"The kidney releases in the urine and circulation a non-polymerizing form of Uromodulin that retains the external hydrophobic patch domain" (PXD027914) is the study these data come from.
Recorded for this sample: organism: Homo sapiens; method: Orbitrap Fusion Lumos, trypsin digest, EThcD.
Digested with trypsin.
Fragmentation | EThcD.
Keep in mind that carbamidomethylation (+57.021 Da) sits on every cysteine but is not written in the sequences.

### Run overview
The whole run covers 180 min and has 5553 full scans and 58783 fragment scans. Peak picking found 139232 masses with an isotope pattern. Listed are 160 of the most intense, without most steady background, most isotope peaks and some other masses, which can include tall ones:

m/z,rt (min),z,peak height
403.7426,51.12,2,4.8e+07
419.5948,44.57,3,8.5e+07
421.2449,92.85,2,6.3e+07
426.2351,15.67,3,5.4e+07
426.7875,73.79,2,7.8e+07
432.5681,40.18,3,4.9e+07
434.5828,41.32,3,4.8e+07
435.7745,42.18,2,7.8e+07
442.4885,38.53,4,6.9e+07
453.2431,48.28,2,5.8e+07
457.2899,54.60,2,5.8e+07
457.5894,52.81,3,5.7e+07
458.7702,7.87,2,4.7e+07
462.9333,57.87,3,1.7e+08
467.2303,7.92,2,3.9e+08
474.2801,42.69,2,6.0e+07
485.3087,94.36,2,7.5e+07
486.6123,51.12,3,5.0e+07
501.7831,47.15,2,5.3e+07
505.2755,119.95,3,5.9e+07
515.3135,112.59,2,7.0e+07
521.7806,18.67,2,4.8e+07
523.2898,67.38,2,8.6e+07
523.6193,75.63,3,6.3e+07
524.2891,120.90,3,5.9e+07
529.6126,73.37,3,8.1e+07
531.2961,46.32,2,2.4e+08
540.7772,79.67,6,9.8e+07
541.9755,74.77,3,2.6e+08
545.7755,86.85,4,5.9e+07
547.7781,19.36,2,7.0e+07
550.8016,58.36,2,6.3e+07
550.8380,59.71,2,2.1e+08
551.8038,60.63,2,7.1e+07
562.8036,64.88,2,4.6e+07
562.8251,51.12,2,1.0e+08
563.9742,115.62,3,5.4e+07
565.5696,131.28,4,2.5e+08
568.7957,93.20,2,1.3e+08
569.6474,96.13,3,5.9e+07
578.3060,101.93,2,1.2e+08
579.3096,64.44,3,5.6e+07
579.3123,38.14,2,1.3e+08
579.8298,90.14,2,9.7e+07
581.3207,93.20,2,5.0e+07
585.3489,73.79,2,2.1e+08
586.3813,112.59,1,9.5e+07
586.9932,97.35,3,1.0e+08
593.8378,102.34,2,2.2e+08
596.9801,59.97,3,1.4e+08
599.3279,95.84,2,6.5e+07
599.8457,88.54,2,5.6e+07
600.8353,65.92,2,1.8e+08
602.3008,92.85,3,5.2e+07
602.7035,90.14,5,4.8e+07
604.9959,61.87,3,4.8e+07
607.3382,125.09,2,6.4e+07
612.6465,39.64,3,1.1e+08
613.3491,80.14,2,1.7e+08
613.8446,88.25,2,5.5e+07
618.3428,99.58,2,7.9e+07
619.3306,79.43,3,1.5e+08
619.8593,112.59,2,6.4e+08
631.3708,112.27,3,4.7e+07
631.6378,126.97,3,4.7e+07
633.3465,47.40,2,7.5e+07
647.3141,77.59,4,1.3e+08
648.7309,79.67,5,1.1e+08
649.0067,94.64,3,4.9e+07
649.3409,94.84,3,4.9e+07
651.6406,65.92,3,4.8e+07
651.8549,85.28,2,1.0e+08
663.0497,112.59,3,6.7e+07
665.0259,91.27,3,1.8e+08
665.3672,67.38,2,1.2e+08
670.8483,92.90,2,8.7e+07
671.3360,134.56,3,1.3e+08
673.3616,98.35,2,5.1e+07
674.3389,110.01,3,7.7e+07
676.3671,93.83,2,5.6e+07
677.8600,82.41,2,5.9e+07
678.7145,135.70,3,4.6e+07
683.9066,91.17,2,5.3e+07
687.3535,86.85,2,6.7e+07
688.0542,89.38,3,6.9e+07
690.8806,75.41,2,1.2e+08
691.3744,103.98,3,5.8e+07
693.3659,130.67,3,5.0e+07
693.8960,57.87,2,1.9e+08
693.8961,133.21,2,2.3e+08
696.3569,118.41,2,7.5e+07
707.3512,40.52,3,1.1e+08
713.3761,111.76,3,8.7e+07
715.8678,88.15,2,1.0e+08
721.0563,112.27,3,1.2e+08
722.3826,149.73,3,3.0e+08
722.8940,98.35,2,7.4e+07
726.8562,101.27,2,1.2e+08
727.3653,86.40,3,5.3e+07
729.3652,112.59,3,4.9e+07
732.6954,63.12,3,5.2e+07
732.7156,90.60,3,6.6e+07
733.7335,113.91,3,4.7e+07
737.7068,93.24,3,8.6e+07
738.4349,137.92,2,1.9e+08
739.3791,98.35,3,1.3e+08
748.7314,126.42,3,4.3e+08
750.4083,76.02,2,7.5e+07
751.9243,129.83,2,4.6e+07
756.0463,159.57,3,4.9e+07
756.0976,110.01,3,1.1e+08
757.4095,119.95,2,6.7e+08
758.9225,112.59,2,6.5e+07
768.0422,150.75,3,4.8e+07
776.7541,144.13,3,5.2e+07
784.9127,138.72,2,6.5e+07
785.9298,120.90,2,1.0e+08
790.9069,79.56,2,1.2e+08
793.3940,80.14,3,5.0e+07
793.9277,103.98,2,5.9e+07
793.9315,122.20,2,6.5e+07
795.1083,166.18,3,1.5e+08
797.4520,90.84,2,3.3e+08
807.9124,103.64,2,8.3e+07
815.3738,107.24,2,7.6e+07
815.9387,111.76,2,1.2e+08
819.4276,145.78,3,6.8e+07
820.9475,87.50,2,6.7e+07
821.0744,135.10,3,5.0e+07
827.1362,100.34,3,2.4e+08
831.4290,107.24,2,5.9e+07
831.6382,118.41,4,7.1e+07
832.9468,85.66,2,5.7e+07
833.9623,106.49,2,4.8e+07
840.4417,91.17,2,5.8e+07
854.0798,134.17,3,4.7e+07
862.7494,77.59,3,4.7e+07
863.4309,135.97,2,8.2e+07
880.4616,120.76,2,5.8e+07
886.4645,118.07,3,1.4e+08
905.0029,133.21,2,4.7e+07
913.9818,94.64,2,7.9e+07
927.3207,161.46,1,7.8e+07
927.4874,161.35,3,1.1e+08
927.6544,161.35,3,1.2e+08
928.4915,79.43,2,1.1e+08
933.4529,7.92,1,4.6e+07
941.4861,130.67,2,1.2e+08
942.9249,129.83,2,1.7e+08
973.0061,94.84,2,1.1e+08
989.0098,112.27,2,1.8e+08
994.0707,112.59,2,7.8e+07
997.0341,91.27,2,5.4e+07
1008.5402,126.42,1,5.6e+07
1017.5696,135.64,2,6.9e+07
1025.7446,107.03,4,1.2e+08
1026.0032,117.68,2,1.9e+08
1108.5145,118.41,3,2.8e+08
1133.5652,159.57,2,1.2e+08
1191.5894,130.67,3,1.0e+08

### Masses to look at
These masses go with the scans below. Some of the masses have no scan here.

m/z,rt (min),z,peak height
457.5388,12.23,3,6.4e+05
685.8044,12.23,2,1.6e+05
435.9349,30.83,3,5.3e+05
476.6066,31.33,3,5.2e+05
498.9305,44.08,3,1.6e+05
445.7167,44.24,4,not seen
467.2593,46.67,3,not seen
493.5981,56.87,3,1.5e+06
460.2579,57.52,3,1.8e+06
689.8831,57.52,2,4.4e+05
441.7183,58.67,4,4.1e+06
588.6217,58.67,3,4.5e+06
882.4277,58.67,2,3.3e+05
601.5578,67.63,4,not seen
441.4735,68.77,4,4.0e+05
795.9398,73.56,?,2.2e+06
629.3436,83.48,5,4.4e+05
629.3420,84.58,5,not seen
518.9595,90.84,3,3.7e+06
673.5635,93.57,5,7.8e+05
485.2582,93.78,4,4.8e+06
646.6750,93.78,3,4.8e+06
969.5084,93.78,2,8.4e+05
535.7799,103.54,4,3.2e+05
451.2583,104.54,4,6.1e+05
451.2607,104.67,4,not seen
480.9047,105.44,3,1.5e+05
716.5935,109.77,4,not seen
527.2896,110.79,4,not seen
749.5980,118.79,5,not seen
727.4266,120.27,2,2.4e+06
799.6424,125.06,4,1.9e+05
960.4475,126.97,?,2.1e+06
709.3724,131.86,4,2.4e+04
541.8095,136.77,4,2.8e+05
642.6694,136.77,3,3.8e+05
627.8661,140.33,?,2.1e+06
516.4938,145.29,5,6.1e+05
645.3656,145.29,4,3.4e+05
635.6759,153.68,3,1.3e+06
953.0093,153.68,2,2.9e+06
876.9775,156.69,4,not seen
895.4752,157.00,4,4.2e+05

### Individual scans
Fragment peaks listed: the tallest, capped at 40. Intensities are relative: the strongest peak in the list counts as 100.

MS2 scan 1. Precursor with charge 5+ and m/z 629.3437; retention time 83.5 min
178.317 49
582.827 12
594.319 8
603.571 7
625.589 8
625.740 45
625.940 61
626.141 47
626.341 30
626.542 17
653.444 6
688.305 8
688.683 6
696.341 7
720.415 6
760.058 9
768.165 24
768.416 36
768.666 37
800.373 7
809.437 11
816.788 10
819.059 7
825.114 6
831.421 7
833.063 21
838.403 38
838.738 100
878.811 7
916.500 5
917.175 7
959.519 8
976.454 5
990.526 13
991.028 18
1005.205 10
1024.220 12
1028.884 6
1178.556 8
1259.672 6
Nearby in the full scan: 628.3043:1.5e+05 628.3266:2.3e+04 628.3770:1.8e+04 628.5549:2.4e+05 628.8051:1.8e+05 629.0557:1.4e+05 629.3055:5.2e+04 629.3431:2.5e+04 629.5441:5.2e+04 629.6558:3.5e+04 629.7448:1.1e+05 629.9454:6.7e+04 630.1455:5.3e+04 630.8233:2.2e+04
What it could be:
1) GRPILVGTATIETSEHVSNLLNKEGIEHK (confidence 90%)
Fragment ions:
809.437: y14++
688.683: y18+++
760.058: y20+++
696.341: z6
582.827: z10++
768.416: b22+++
653.444: c6
990.526: c19++
816.788: c23+++
878.811: c25+++
916.500: c26+++
959.519: c27+++
1005.205: c28+++
625.740: precursor-H2O^5
625.940: precursor-NH3^5
626.141: precursor-NH3^5 isotope
626.341: precursor-NH3^5 2nd isotope
626.542: precursor-NH3^5 3rd isotope
991.028: c19++ isotope

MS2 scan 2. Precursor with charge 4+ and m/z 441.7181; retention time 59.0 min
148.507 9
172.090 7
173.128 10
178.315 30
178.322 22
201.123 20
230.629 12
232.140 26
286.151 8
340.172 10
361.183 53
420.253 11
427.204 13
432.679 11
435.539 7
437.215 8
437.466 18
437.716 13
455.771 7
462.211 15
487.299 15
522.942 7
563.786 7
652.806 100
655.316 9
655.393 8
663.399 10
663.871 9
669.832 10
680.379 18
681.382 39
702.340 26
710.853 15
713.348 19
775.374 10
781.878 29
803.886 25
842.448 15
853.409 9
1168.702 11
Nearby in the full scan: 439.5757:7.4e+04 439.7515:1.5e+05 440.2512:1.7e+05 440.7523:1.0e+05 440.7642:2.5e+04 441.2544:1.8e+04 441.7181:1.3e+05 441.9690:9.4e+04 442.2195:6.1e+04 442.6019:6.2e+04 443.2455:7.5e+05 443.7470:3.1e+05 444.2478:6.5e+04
What it could be:
1) ANHSEVMHIIGDVEGR (confidence 99%)
Fragment ions:
232.140: y2
361.183: y3
230.629: y4++
563.786: y10++
842.448: z8
669.832: z12++
713.348: z13++
781.878: z14++
652.806: b12++
435.539: b12+++
702.340: b13++
340.172: c3
427.204: c4
655.316: c6
462.211: c8++
710.853: c13++
775.374: c14++
803.886: c15++
172.090: y3-H2O++
437.215: precursor-H2O++++

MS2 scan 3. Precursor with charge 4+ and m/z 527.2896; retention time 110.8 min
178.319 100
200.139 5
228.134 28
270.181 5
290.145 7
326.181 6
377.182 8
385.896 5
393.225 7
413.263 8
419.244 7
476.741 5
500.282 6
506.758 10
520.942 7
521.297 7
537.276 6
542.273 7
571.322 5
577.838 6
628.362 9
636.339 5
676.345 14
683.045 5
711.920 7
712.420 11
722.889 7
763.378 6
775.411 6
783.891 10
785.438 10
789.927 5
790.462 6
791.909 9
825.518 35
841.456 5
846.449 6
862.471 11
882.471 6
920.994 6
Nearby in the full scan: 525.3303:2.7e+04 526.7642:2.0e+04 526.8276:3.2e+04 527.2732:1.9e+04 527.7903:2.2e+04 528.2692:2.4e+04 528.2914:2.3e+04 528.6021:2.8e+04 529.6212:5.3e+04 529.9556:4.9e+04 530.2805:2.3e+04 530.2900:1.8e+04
What it could be:
1) LHGTDLDVTLVIKDWQPR (confidence 50%)
Fragment ions:
521.297: y8++
577.838: y9++
628.362: y10++
419.244: y10+++
841.456: z14++
476.741: b9++
711.920: c13++
862.471: c15++
712.420: c13++ isotope

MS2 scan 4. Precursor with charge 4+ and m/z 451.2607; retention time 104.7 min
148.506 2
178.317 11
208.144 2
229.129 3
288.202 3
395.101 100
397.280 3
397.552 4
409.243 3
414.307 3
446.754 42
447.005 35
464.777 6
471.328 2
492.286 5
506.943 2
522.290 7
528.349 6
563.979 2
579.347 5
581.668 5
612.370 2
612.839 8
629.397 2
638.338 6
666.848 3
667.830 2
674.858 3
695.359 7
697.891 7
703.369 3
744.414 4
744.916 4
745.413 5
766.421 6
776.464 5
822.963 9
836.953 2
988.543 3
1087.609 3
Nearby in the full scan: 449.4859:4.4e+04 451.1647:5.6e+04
What it could be:
1) IGLLGGTFDPVHIGHLR (confidence 60%)
2) IGILGGTFDPVHIGHLR (confidence 25%)
Mass alone cannot separate the I and L versions.
Fragment ions (first sequence):
288.202: y2
464.777: y8++
522.290: y9++
397.552: y10+++
674.858: y12++
703.369: y13++
506.943: y14+++
409.243: z3
579.347: z5
638.338: z11++
666.848: z12++
695.359: z13++
836.953: z16++
397.280: b4
612.370: b7
414.307: c4
471.328: c5
528.349: c6
629.397: c7
776.464: c8
988.543: c10
1087.609: c11
612.839: c12++
697.891: c14++
766.421: c15++
822.963: c16++
446.754: precursor-H2O++++
447.005: precursor-H2O++++ isotope

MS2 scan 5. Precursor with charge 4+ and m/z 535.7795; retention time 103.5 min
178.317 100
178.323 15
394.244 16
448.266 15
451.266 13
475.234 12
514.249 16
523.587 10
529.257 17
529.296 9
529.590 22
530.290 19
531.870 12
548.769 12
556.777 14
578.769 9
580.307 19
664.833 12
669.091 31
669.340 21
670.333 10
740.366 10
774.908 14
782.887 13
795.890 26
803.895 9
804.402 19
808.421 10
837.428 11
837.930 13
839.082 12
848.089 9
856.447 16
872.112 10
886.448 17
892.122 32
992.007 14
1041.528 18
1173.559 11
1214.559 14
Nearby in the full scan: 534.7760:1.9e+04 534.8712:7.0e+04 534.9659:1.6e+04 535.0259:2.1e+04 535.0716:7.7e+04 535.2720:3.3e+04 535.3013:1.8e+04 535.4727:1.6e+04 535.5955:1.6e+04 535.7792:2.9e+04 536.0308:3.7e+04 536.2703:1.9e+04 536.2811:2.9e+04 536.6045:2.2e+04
What it could be:
1) AHLEVHLLDFAGDLYDRR (confidence 45%)
2) AHLEVHILDFAGDLYDRR (confidence 45%)
Mass alone cannot separate the I and L versions.
Fragment ions (first sequence):
837.428: y6
556.777: y9++
475.234: z8++
548.769: z9++
774.908: c14++
856.447: c15++
992.007: c17++
669.340: b6-H2O
448.266: b8-H2O++

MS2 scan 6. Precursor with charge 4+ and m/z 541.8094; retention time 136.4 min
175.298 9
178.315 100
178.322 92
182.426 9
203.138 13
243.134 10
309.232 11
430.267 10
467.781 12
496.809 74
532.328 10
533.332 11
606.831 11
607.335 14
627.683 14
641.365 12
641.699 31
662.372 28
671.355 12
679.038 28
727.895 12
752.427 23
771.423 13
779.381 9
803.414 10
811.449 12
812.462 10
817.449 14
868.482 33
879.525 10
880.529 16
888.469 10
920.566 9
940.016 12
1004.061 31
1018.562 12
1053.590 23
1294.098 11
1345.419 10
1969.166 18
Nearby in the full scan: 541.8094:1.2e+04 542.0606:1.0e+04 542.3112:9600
What it could be:
1) LEGIIPALESAHALAEVFKR (confidence 99%)
Fragment ions:
771.423: y14++
641.365: y18+++
533.332: z4
662.372: z5
606.831: z11++
671.355: z12++
727.895: z13++
868.482: z16++
679.038: z19+++
243.134: b2
430.267: c4
752.427: c15++
940.016: c18++
1004.061: c19++
532.328: y4-NH3
1053.590: y9-NH3
607.335: b12-H2O++

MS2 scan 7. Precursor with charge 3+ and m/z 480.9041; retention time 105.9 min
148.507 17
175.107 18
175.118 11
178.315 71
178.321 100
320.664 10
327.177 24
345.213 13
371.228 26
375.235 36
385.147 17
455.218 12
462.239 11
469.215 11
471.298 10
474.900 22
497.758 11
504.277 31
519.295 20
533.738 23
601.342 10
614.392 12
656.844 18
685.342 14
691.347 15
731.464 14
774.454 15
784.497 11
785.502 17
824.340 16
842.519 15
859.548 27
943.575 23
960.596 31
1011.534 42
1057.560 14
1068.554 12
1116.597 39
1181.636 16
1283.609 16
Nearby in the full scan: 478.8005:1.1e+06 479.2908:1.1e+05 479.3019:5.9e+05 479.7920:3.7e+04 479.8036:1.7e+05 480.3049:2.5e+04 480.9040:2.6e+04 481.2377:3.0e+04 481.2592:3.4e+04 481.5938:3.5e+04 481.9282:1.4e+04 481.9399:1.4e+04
What it could be:
1) DDHLLDDLESIR (confidence 90%)
Fragment ions:
175.118: y1
375.235: y3
504.277: y4
601.342: z5
1057.560: z9
824.340: b7
469.215: b8++
533.738: b9++
385.147: c3
1283.609: c11
474.900: precursor-H2O+++

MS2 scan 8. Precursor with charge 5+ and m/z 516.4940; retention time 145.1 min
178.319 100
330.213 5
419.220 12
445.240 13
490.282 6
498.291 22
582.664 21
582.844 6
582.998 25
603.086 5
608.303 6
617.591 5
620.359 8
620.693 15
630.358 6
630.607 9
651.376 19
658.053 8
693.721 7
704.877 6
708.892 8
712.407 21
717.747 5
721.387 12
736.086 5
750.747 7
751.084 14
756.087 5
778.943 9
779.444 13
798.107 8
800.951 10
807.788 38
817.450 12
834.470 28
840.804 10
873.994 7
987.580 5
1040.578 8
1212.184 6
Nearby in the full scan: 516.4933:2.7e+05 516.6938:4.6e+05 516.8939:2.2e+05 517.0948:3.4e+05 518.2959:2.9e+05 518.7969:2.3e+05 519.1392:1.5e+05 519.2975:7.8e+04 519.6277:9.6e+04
What it could be:
1) LGAADYLIKPLEDLAVLEHSVRR (confidence 99%)
Fragment ions:
498.291: y8++
717.747: y18+++
756.087: y19+++
490.282: z8++
582.664: z15+++
620.359: z16+++
658.053: z17+++
712.407: z18+++
750.747: z19+++
798.107: z21+++
817.450: b8
330.213: c4
445.240: c5
608.303: c6
721.387: c7
834.470: c8
651.376: c12++
708.892: c13++
800.951: c15++
693.721: c19+++
807.788: c22+++
582.998: z15+++ isotope
620.693: z16+++ isotope
751.084: z19+++ isotope

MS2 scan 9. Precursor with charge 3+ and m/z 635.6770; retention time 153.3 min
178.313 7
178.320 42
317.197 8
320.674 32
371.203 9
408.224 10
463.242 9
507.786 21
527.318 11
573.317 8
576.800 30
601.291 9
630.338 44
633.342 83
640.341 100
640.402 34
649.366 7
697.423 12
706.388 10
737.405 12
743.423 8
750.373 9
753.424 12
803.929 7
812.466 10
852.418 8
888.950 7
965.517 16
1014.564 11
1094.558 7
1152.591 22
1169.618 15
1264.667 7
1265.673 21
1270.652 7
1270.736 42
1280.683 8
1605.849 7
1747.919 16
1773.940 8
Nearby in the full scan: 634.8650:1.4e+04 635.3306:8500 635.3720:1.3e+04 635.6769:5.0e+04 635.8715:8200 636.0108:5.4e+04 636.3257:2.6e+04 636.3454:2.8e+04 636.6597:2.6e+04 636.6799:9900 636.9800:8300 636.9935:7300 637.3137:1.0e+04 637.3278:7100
What it could be:
1) WLLPDGIEEVLPPEAAR (confidence 99%)
Fragment ions:
317.197: y3
640.341: y6
320.674: y6++
753.424: y7
1280.683: y12
1605.849: y15
737.405: z7
965.517: z9
1094.558: z10
1264.667: z12
1152.591: b10
1265.673: b11
812.466: c7
1169.618: c10
1747.919: c16

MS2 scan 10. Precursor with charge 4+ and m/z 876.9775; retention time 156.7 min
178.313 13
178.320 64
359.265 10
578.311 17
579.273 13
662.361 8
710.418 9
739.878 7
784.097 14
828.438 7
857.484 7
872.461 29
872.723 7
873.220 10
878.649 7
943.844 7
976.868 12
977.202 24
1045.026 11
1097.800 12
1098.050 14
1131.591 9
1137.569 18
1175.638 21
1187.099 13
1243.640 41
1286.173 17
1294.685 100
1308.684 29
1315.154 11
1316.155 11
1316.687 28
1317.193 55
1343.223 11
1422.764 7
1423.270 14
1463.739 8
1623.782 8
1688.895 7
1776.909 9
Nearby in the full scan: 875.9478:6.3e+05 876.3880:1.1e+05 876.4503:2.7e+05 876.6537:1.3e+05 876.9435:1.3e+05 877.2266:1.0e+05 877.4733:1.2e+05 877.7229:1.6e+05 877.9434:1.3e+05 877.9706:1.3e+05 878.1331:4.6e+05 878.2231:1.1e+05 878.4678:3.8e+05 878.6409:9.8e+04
What it could be:
1) QFALGQSIGVNGTPAIVLADGQVIPGYQPAPQVAK (confidence 60%)
Fragment ions:
710.418: y7
578.311: y11++
1422.764: z29++
662.361: c6
872.723: precursor-NH3++++
1423.270: z29++ isotope

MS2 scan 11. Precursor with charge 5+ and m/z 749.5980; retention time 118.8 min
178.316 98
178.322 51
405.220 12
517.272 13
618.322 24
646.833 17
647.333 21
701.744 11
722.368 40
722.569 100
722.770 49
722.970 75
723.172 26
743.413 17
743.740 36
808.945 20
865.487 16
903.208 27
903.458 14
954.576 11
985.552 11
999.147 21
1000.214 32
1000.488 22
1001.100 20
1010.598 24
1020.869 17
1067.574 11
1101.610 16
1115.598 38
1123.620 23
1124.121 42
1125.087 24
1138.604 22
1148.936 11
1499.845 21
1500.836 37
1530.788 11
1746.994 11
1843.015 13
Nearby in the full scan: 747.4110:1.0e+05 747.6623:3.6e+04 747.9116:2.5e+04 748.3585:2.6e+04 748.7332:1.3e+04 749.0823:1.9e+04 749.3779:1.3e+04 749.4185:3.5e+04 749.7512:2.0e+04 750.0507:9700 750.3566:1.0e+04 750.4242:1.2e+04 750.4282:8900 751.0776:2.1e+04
What it could be: unassigned

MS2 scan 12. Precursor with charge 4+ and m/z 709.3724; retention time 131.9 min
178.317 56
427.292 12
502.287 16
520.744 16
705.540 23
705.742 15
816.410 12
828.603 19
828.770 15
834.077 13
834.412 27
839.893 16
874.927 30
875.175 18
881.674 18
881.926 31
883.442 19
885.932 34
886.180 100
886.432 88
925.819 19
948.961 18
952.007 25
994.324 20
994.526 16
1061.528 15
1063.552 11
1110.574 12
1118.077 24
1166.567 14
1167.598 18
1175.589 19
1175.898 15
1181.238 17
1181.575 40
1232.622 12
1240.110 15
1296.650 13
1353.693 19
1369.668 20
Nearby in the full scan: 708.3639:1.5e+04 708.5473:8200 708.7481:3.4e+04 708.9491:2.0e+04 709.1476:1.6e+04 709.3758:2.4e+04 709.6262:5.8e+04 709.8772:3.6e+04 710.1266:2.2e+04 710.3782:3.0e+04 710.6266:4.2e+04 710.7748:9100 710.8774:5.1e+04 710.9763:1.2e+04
What it could be:
1) LIEENGPYEIHGDPAIMKPLDELLK (confidence 90%)
Fragment ions:
952.007: z17++
1110.574: z20++
1167.598: z21++
874.927: b16++
502.287: c4
1175.589: c10
1369.668: c12
883.442: c16++
948.961: c17++
1061.528: c19++
1118.077: c20++
1296.650: c23++

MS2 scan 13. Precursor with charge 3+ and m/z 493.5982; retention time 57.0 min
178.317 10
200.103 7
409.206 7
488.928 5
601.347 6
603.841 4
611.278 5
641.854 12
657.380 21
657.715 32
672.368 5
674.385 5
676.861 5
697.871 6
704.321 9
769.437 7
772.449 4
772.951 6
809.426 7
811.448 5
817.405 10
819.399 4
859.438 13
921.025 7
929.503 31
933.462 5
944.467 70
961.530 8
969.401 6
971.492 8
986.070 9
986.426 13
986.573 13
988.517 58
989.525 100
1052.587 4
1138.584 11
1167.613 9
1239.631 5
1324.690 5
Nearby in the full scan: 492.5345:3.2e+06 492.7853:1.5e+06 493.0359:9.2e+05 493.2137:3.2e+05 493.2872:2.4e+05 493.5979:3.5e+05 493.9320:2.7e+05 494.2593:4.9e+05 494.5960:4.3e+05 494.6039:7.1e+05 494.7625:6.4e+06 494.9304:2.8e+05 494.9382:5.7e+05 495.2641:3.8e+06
What it could be:
1) IPALMDHSGATPIR (confidence 60%)
Fragment ions: no ion series assigned

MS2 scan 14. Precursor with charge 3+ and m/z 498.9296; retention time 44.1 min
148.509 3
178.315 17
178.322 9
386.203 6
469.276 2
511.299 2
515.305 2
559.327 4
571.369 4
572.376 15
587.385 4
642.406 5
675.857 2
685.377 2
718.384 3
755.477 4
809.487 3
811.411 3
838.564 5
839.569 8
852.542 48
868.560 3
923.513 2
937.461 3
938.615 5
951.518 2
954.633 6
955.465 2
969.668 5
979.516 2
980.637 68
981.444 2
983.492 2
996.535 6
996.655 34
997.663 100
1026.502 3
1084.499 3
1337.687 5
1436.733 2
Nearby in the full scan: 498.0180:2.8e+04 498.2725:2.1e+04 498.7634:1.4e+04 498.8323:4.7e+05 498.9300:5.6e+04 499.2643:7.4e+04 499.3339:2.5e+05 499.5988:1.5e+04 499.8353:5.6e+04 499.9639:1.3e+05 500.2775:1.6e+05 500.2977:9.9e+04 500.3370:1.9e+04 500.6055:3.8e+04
What it could be:
1) IPALM[Oxidation]DHSGATPIR (confidence 90%)
Fragment ions:
685.377: z7
937.461: z9
1084.499: z10
559.327: c5
811.411: c7
955.465: c9
1026.502: c10
1337.687: c13
469.276: y4-NH3

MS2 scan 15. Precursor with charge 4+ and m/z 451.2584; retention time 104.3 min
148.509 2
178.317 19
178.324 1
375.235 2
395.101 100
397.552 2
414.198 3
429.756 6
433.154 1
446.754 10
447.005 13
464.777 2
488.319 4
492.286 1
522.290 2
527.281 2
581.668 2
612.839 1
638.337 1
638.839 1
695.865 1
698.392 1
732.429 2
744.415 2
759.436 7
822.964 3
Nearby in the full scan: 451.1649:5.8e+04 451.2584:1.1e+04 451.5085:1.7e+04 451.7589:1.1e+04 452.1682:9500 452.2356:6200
What it could be:
1) IGLLGGTFDPVHIGHLR (confidence 60%)
2) IGILGGTFDPVHIGHLR (confidence 25%)
Mass alone cannot separate the I and L versions.
Fragment ions (first sequence):
732.429: y6
464.777: y8++
522.290: y9++
397.552: y10+++
638.337: z11++
759.436: b8
612.839: c12++
822.964: c16++
446.754: precursor-H2O++++
447.005: precursor-NH3++++
638.839: z11++ isotope

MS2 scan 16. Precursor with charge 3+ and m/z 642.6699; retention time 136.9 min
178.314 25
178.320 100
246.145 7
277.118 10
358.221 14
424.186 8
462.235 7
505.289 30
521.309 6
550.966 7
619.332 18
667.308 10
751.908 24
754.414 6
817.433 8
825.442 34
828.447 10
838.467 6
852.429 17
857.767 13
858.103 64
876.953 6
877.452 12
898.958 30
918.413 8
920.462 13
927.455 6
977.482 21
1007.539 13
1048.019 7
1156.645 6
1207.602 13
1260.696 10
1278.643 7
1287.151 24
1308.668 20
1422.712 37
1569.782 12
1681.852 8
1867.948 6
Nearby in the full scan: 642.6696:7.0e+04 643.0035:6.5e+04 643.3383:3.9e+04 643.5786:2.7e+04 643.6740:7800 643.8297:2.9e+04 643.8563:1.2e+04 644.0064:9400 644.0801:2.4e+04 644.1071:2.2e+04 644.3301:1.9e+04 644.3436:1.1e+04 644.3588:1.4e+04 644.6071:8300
What it could be:
1) FEFPERPGALFNFLNK (confidence 99%)
Fragment ions:
521.309: y4
751.908: y13++
825.442: y14++
358.221: z3
505.289: z4
619.332: z5
1007.539: z9
1260.696: z11
817.433: z14++
277.118: b2
424.186: b3
667.308: c5
920.462: c7
977.482: c8
1308.668: c11
1422.712: c12
1569.782: c13
898.958: c15++
246.145: z2+H
1681.852: c14-H

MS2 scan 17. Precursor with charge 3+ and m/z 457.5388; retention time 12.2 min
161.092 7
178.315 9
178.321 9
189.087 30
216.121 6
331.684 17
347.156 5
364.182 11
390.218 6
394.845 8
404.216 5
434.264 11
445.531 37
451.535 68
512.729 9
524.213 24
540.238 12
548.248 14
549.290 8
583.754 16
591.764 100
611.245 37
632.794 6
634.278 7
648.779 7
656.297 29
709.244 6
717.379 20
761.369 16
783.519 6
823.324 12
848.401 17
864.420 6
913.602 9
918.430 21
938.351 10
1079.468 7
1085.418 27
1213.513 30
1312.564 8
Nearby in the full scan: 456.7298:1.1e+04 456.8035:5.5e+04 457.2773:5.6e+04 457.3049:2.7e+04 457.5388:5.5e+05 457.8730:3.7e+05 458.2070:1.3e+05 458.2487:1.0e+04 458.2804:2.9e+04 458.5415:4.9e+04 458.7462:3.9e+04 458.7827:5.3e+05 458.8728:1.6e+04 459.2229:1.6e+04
What it could be:
1) STSACSDPDFKR (confidence 99%)
Fragment ions:
331.684: y5++
864.420: y7
512.729: y8++
548.248: y9++
591.764: y10++
394.845: y10+++
434.264: z3
549.290: z4
761.369: z6
848.401: z7
1079.468: z9
540.238: z9++
583.754: z10++
634.278: z11++
189.087: b2
347.156: b4
709.244: b7
364.182: c4
524.213: c5
611.245: c6
823.324: c8
938.351: c9
1085.418: c10
1213.513: c11
161.092: a2
451.535: precursor-H2O+++

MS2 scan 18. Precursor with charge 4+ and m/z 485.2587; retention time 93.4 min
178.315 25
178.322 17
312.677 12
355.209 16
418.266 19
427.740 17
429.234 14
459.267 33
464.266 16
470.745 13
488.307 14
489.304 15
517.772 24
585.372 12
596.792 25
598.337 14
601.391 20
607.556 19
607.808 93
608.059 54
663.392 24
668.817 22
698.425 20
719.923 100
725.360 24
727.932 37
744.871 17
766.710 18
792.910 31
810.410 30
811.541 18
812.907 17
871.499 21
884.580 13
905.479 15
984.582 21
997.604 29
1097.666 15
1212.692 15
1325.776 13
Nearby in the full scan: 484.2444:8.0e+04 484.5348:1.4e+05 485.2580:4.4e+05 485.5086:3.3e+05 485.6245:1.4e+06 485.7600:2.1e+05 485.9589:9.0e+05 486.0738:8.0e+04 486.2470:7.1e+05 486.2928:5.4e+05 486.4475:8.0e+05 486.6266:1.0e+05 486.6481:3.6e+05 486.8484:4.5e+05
What it could be:
1) SLHNSIIDHGFDIASLAK (confidence 90%)
Fragment ions:
418.266: y4
489.304: y5
905.479: z9
792.910: z15++
668.817: b12++
725.360: b13++
355.209: c3
517.772: c9++
812.907: c15++
429.234: internal-SIID

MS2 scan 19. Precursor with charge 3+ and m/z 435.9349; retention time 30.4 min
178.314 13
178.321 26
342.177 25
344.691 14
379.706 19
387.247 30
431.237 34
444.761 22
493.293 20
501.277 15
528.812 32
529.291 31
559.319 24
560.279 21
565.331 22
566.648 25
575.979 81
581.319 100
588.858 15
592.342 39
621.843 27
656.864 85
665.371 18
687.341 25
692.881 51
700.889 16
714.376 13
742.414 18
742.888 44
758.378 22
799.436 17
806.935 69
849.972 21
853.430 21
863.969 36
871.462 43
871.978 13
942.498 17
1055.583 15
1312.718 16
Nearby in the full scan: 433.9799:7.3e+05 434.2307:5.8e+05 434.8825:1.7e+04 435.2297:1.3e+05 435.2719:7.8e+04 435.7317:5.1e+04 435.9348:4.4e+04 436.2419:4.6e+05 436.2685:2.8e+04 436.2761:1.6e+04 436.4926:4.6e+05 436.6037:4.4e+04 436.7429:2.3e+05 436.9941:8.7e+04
What it could be:
1) KLVAALHTPEVK (confidence 60%)
Fragment ions:
588.858: c11++

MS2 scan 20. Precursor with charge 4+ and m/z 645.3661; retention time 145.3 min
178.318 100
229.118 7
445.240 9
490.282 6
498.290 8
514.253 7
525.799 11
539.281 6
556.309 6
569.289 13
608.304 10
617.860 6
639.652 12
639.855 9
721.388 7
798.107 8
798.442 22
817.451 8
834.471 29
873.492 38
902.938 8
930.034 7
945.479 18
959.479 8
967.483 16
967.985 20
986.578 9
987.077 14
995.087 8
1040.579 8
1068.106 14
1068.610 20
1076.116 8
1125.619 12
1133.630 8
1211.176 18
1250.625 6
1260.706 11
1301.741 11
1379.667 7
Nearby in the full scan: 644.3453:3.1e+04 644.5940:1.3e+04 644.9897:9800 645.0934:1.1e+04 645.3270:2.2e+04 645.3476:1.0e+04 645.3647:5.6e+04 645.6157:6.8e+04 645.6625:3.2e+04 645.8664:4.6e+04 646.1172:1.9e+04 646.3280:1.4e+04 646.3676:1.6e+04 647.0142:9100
The same neutral mass as scan 8, in a different charge state and at about the same time. Recurring here: scan 8's b8, c5, c6, c7, c8, y8++, z8++ and z21+++.
What it could be:
1) LGAADYLIKPLEDLAVLEHSVRR (confidence 90%)
Fragment ions:
498.290: y8++
1076.116: y18++
1133.630: y19++
490.282: z8++
525.799: z9++
639.855: z11++
873.492: z15++
930.034: z16++
986.578: z17++
1068.106: z18++
1125.619: z19++
798.107: z21+++
817.451: b8
445.240: c5
608.304: c6
721.388: c7
834.471: c8
1301.741: c12
1211.176: c22++
229.118: internal-DL
798.442: z21+++ isotope
987.077: z17++ isotope
1068.610: z18++ isotope

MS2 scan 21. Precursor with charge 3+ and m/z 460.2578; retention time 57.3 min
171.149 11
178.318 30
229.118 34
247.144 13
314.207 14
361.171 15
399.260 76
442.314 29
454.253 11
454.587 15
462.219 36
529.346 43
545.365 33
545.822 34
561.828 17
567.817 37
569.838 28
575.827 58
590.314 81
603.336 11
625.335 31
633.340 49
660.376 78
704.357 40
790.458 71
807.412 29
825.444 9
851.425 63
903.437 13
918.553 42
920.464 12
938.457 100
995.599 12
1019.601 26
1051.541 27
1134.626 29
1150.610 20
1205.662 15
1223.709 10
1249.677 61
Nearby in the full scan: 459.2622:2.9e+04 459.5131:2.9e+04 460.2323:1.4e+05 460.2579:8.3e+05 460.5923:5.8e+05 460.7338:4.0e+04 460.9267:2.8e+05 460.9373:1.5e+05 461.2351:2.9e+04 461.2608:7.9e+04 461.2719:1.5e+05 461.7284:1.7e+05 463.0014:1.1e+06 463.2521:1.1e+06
What it could be:
1) IDDTKNFSLVVK (confidence 99%)
Fragment ions:
545.365: y5
575.827: y10++
633.340: y11++
442.314: z4
529.346: z5
790.458: z7
918.553: z8
1019.601: z9
1134.626: z10
567.817: z10++
229.118: b2
361.171: c3
462.219: c4
590.314: c5
704.357: c6
851.425: c7
938.457: c8
1051.541: c9
1150.610: c10
1249.677: c11
454.253: precursor-H2O+++
399.260: internal-SLVV
454.587: precursor-H2O+++ isotope

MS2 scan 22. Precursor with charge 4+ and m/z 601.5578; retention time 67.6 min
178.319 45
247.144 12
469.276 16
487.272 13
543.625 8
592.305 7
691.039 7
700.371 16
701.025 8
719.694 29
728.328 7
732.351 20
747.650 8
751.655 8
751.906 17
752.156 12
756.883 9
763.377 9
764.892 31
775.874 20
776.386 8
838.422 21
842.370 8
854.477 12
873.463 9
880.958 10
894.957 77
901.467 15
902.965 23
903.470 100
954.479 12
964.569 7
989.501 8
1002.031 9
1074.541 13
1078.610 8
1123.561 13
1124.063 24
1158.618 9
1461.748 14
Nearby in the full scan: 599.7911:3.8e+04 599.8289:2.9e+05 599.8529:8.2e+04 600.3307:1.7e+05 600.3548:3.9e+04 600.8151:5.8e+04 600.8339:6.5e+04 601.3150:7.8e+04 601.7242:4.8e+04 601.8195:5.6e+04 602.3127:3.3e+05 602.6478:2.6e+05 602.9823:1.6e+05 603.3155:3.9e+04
What it could be:
1) VFYAGSLVRPGGNSELHTVDER (confidence 90%)
Fragment ions:
719.694: y20+++
775.874: z14++
989.501: z19++
763.377: z21+++
247.144: b2
854.477: c8
901.467: c17++
1123.561: c21++
880.958: y16-H2O++
1124.063: c21++ isotope

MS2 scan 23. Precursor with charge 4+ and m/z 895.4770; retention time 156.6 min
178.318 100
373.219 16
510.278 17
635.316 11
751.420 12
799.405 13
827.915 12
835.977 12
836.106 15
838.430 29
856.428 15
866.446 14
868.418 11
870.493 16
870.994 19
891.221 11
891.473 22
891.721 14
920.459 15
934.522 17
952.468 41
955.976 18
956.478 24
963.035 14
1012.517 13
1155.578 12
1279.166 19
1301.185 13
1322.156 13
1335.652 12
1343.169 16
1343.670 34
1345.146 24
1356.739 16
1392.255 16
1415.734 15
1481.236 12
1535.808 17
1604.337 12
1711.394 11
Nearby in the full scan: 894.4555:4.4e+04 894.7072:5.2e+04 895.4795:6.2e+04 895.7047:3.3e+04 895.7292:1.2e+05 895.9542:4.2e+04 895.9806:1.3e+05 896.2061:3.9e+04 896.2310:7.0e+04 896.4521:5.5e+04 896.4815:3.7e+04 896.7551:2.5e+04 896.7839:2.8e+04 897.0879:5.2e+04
What it could be:
1) ANIGHLQDLLPALQALAQGGTAVGTGINAHPEFAGR (confidence 90%)
Fragment ions:
635.316: y12++
799.405: y16++
827.915: y17++
856.428: y18++
920.459: y19++
955.976: y20++
1012.517: y21++
868.418: z8
1301.185: z27++
1535.808: z31++
1604.337: z32++
870.493: b17++
934.522: b18++
963.035: b19++
373.219: c4
510.278: c5
751.420: c7
866.446: c8
1392.255: c29++
1711.394: c35++
891.221: precursor-NH3++++
870.994: b17++ isotope
891.473: precursor-NH3++++ isotope
891.721: precursor-NH3++++ 2nd isotope
956.478: y20++ isotope

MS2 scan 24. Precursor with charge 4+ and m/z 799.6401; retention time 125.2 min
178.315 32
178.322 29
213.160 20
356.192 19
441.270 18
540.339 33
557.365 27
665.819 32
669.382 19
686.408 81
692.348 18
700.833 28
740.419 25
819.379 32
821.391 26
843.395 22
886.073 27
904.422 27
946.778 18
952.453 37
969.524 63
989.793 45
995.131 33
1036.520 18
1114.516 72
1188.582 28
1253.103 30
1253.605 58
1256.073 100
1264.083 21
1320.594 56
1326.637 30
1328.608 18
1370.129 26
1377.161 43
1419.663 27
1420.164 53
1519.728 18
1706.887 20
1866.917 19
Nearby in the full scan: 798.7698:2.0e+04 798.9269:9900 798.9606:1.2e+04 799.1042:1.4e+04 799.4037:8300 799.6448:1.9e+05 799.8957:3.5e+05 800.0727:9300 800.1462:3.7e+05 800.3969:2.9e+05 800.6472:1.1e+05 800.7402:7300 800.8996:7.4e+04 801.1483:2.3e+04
What it could be:
1) LVEVVEAPDHPWFVACQFHPEFTSTPR (confidence 99%)
Fragment ions:
819.379: y20+++
1264.083: y21++
1328.608: y22++
886.073: y22+++
995.131: y25+++
692.348: z6
821.391: z7
665.819: z11++
904.422: z15++
1114.516: z18++
1256.073: z21++
1320.594: z22++
1370.129: z23++
1419.663: z24++
946.778: z24+++
989.793: z25+++
213.160: b2
441.270: b4
540.339: b5
669.382: b6
740.419: b7
557.365: c5
686.408: c6
969.524: c9
1706.887: c15
1866.917: c16
1188.582: c20++
1253.103: c21++
1326.637: c22++
1377.161: c23++
356.192: y3-NH3
1253.605: c21++ isotope
1420.164: z24++ isotope

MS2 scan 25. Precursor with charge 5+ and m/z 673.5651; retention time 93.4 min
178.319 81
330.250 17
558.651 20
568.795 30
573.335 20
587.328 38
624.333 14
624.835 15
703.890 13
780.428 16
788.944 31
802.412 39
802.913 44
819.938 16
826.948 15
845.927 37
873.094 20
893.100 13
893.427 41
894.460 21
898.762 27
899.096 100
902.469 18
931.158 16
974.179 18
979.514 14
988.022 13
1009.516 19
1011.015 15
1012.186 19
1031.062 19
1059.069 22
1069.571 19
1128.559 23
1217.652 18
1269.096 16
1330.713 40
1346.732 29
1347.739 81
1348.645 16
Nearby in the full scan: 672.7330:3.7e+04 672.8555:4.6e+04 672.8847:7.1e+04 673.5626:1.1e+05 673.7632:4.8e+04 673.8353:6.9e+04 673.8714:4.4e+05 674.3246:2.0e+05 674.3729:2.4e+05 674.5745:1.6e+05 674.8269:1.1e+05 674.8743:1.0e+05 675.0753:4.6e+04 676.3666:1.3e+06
What it could be:
1) ALKDGARPLDQAPGAVLSPADGAVSQLGPIEHGR (confidence 90%)
Fragment ions:
802.412: y16++
845.927: y17++
902.469: y18++
624.333: z12++
894.460: z18++
979.514: z20++
974.179: z30+++
558.651: b17+++
330.250: c3
573.335: c6
1031.062: c21++
1069.571: c33+++
624.835: z12++ isotope
802.913: y16++ isotope

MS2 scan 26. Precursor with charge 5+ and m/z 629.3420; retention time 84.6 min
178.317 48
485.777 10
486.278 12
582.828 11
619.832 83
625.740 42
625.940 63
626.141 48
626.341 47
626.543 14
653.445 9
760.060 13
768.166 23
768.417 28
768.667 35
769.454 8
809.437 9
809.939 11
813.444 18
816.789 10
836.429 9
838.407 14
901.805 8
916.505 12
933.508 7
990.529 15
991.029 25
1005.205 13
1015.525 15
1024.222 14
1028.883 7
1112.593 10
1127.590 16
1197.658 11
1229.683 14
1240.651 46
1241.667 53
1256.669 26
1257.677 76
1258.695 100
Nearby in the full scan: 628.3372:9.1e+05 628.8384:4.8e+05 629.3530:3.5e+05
The same precursor as scan 1. The peaks in common include scan 1's c6, c19++, c23+++, c26+++, c28+++, y14++, y20+++ and z10++.
What it could be:
1) GRPILVGTATIETSEHVSNLLNKEGIEHK (confidence 90%)
Fragment ions:
809.437: y14++
760.060: y20+++
836.429: y23+++
582.828: z10++
901.805: z25+++
768.417: b22+++
653.445: c6
933.508: c18++
990.529: c19++
816.789: c23+++
916.505: c26+++
1005.205: c28+++
625.740: precursor-H2O^5
625.940: precursor-NH3^5
626.141: precursor-NH3^5 isotope
626.341: precursor-NH3^5 2nd isotope
626.543: precursor-NH3^5 3rd isotope
809.939: y14++ isotope
991.029: c19++ isotope

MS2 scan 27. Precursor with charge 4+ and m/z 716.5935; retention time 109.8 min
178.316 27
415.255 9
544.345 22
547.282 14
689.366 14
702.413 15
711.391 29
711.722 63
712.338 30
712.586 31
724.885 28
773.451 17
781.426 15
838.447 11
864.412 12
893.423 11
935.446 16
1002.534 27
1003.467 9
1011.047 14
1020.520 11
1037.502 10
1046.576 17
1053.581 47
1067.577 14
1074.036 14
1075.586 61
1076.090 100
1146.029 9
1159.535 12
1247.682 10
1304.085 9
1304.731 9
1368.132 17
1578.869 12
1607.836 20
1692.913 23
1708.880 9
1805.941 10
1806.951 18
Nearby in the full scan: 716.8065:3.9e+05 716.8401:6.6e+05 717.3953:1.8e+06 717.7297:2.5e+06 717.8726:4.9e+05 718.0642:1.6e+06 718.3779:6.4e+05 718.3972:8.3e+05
What it could be:
1) ANSGLSDEEIQQMIRDAETNAEADKK (confidence 60%)
Fragment ions:
864.412: y23+++
893.423: y24+++
1037.502: z18++
1159.535: z20++
547.282: c6
1146.029: c21++
712.338: precursor-NH3++++
712.586: precursor-NH3++++ isotope

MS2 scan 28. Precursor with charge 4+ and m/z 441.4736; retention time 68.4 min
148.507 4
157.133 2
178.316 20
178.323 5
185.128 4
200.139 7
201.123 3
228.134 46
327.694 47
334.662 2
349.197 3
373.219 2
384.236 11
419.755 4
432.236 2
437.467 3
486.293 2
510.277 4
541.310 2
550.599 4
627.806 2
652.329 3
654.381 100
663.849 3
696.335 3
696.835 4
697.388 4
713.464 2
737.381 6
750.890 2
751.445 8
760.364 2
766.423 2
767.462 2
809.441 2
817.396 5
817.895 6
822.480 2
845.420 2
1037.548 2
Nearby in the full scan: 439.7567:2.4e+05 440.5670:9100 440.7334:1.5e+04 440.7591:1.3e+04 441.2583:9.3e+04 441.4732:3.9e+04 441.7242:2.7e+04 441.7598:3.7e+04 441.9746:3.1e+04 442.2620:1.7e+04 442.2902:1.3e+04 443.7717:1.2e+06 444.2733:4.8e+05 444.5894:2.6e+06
What it could be:
1) LNQHIWDLEHLGCK (confidence 50%)
2) LNQHLWDLEHLGCK (confidence 50%)
Mass alone cannot separate the I and L versions.
Fragment ions (first sequence):
550.599: y13+++
627.806: z10++
696.335: z11++
760.364: z12++
228.134: b2
373.219: c3
510.277: c4
809.441: c6
1037.548: c8
652.329: c10++
737.381: c12++
817.396: c13++
200.139: a2
696.835: z11++ isotope
817.895: c13++ isotope

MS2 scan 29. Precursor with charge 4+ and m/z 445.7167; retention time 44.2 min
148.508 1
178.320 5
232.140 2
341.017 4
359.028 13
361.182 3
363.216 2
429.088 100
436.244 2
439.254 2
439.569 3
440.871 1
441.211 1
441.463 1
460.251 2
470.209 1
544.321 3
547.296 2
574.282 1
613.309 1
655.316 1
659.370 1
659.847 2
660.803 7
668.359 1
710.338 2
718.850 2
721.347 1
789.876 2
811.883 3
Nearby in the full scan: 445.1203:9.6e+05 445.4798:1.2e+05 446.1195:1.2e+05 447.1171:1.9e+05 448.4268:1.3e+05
Against scan 2, this peptide measures about 15.99 Da heavier. The peaks in common include scan 2's c6, y2 and y3. Shifted by that mass, divided by the ion's charge: that scan's b12++ to 660.803, b12+++ to 440.871, b13++ to 710.338, c8++ to 470.209, c13++ to 718.850.
What it could be:
1) ANHSEVM[Oxidation]HIIGDVEGR (confidence 99%)
Fragment ions:
232.140: y2
361.182: y3
460.251: y4
613.309: z11++
721.347: z13++
789.876: z14++
660.803: b12++
440.871: b12+++
710.338: b13++
655.316: c6
470.209: c8++
718.850: c13++
811.883: c15++
441.211: precursor-H2O++++
441.463: precursor-NH3++++

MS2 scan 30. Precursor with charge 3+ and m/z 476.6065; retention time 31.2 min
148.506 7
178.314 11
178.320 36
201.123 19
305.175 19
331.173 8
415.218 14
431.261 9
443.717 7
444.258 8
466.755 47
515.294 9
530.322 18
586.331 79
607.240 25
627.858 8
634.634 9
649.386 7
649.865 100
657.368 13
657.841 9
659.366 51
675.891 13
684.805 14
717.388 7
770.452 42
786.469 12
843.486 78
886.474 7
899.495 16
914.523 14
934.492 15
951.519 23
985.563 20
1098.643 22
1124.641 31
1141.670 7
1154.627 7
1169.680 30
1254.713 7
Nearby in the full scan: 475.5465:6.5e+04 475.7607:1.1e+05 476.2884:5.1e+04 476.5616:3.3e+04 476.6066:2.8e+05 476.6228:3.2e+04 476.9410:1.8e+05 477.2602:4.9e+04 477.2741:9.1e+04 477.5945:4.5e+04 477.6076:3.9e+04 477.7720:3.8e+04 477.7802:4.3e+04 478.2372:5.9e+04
What it could be:
1) MRKPELAAAIAEK (confidence 99%)
Fragment ions:
786.469: y8
331.173: z3
444.258: z4
515.294: z5
586.331: z6
657.368: z7
770.452: z8
899.495: z9
1124.641: z11
305.175: c2
530.322: c4
659.366: c5
843.486: c7
914.523: c8
985.563: c9
1098.643: c10
1169.680: c11
649.865: c12++

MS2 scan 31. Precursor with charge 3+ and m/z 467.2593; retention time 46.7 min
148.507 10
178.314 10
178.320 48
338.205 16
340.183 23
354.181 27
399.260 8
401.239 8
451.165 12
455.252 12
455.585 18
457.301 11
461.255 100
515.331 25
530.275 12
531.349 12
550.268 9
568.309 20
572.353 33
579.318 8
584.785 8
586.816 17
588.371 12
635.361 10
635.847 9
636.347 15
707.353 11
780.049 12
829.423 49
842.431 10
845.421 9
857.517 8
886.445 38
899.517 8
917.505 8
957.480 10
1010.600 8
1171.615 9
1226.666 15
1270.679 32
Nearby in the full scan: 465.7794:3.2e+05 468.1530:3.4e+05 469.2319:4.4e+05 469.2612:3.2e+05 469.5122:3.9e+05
What it could be:
1) EIM[Oxidation]HVVSGALTVK (confidence 99%)
Fragment ions:
531.349: y5
588.371: y6
338.205: y7++
1010.600: y10
579.318: y11++
515.331: z5
572.353: z6
857.517: z9
829.423: c7
886.445: c8
957.480: c9
1171.615: c11
1270.679: c12
635.847: c12++
707.353: b6-H2O
354.181: b6-H2O++
461.255: precursor-H2O+++
636.347: c12++ isotope

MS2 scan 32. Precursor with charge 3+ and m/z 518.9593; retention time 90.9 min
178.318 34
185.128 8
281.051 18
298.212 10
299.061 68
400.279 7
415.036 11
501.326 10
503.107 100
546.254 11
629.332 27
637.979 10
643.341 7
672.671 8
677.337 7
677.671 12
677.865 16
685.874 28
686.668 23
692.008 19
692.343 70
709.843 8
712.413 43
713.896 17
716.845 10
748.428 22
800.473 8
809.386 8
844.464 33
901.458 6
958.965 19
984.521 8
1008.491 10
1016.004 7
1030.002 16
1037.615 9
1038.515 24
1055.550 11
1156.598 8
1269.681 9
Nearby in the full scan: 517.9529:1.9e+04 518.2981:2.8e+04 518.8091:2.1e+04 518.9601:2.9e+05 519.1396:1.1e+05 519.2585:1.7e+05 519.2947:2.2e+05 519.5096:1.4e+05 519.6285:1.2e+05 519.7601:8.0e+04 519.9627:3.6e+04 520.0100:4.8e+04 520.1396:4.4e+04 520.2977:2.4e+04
What it could be:
1) IALPWNDVETLRK (confidence 99%)
Fragment ions:
629.332: y10++
685.874: y11++
400.279: z3
501.326: z4
844.464: z7
677.865: z11++
185.128: b2
298.212: b3
1038.515: b9
712.413: c6
1055.550: c9
1156.598: c10
1269.681: c11

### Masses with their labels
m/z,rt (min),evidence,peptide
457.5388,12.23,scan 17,STSACSDPDFKR
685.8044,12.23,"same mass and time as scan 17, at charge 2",STSACSDPDFKR
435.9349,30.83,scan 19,KLVAALHTPEVK (uncertain)
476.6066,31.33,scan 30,MRKPELAAAIAEK
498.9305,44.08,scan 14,IPALM[Oxidation]DHSGATPIR
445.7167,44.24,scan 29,ANHSEVM[Oxidation]HIIGDVEGR
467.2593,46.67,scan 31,EIM[Oxidation]HVVSGALTVK
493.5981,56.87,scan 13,IPALMDHSGATPIR (uncertain)
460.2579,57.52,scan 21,IDDTKNFSLVVK
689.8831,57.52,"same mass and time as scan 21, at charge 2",IDDTKNFSLVVK
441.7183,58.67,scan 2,ANHSEVMHIIGDVEGR
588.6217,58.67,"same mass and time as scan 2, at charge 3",ANHSEVMHIIGDVEGR
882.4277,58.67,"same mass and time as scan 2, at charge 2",ANHSEVMHIIGDVEGR
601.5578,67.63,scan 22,VFYAGSLVRPGGNSELHTVDER
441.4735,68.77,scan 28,LNQHIWDLEHLGCK (I or L uncertain)
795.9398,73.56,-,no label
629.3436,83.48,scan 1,GRPILVGTATIETSEHVSNLLNKEGIEHK
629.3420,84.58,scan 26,GRPILVGTATIETSEHVSNLLNKEGIEHK
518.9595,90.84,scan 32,IALPWNDVETLRK
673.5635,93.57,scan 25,ALKDGARPLDQAPGAVLSPADGAVSQLGPIEHGR
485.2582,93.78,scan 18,SLHNSIIDHGFDIASLAK
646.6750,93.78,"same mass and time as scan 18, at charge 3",SLHNSIIDHGFDIASLAK
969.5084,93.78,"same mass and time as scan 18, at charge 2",SLHNSIIDHGFDIASLAK
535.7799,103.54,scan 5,AHLEVHLLDFAGDLYDRR (I or L uncertain)
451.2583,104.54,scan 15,IGLLGGTFDPVHIGHLR (I or L uncertain)
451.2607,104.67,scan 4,IGLLGGTFDPVHIGHLR (I or L uncertain)
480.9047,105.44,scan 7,DDHLLDDLESIR
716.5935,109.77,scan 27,ANSGLSDEEIQQMIRDAETNAEADKK (uncertain)
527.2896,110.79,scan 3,LHGTDLDVTLVIKDWQPR (only a guess)
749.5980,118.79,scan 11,no label
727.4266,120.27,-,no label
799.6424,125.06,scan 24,LVEVVEAPDHPWFVACQFHPEFTSTPR
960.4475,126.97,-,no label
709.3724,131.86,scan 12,LIEENGPYEIHGDPAIMKPLDELLK
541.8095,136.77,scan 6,LEGIIPALESAHALAEVFKR
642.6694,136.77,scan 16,FEFPERPGALFNFLNK
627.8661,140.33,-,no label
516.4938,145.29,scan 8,LGAADYLIKPLEDLAVLEHSVRR
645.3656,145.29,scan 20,LGAADYLIKPLEDLAVLEHSVRR
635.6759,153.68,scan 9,WLLPDGIEEVLPPEAAR
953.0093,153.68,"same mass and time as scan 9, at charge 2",WLLPDGIEEVLPPEAAR
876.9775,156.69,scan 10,QFALGQSIGVNGTPAIVLADGQVIPGYQPAPQVAK (uncertain)
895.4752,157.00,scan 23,ANIGHLQDLLPALQALAQGGTAVGTGINAHPEFAGR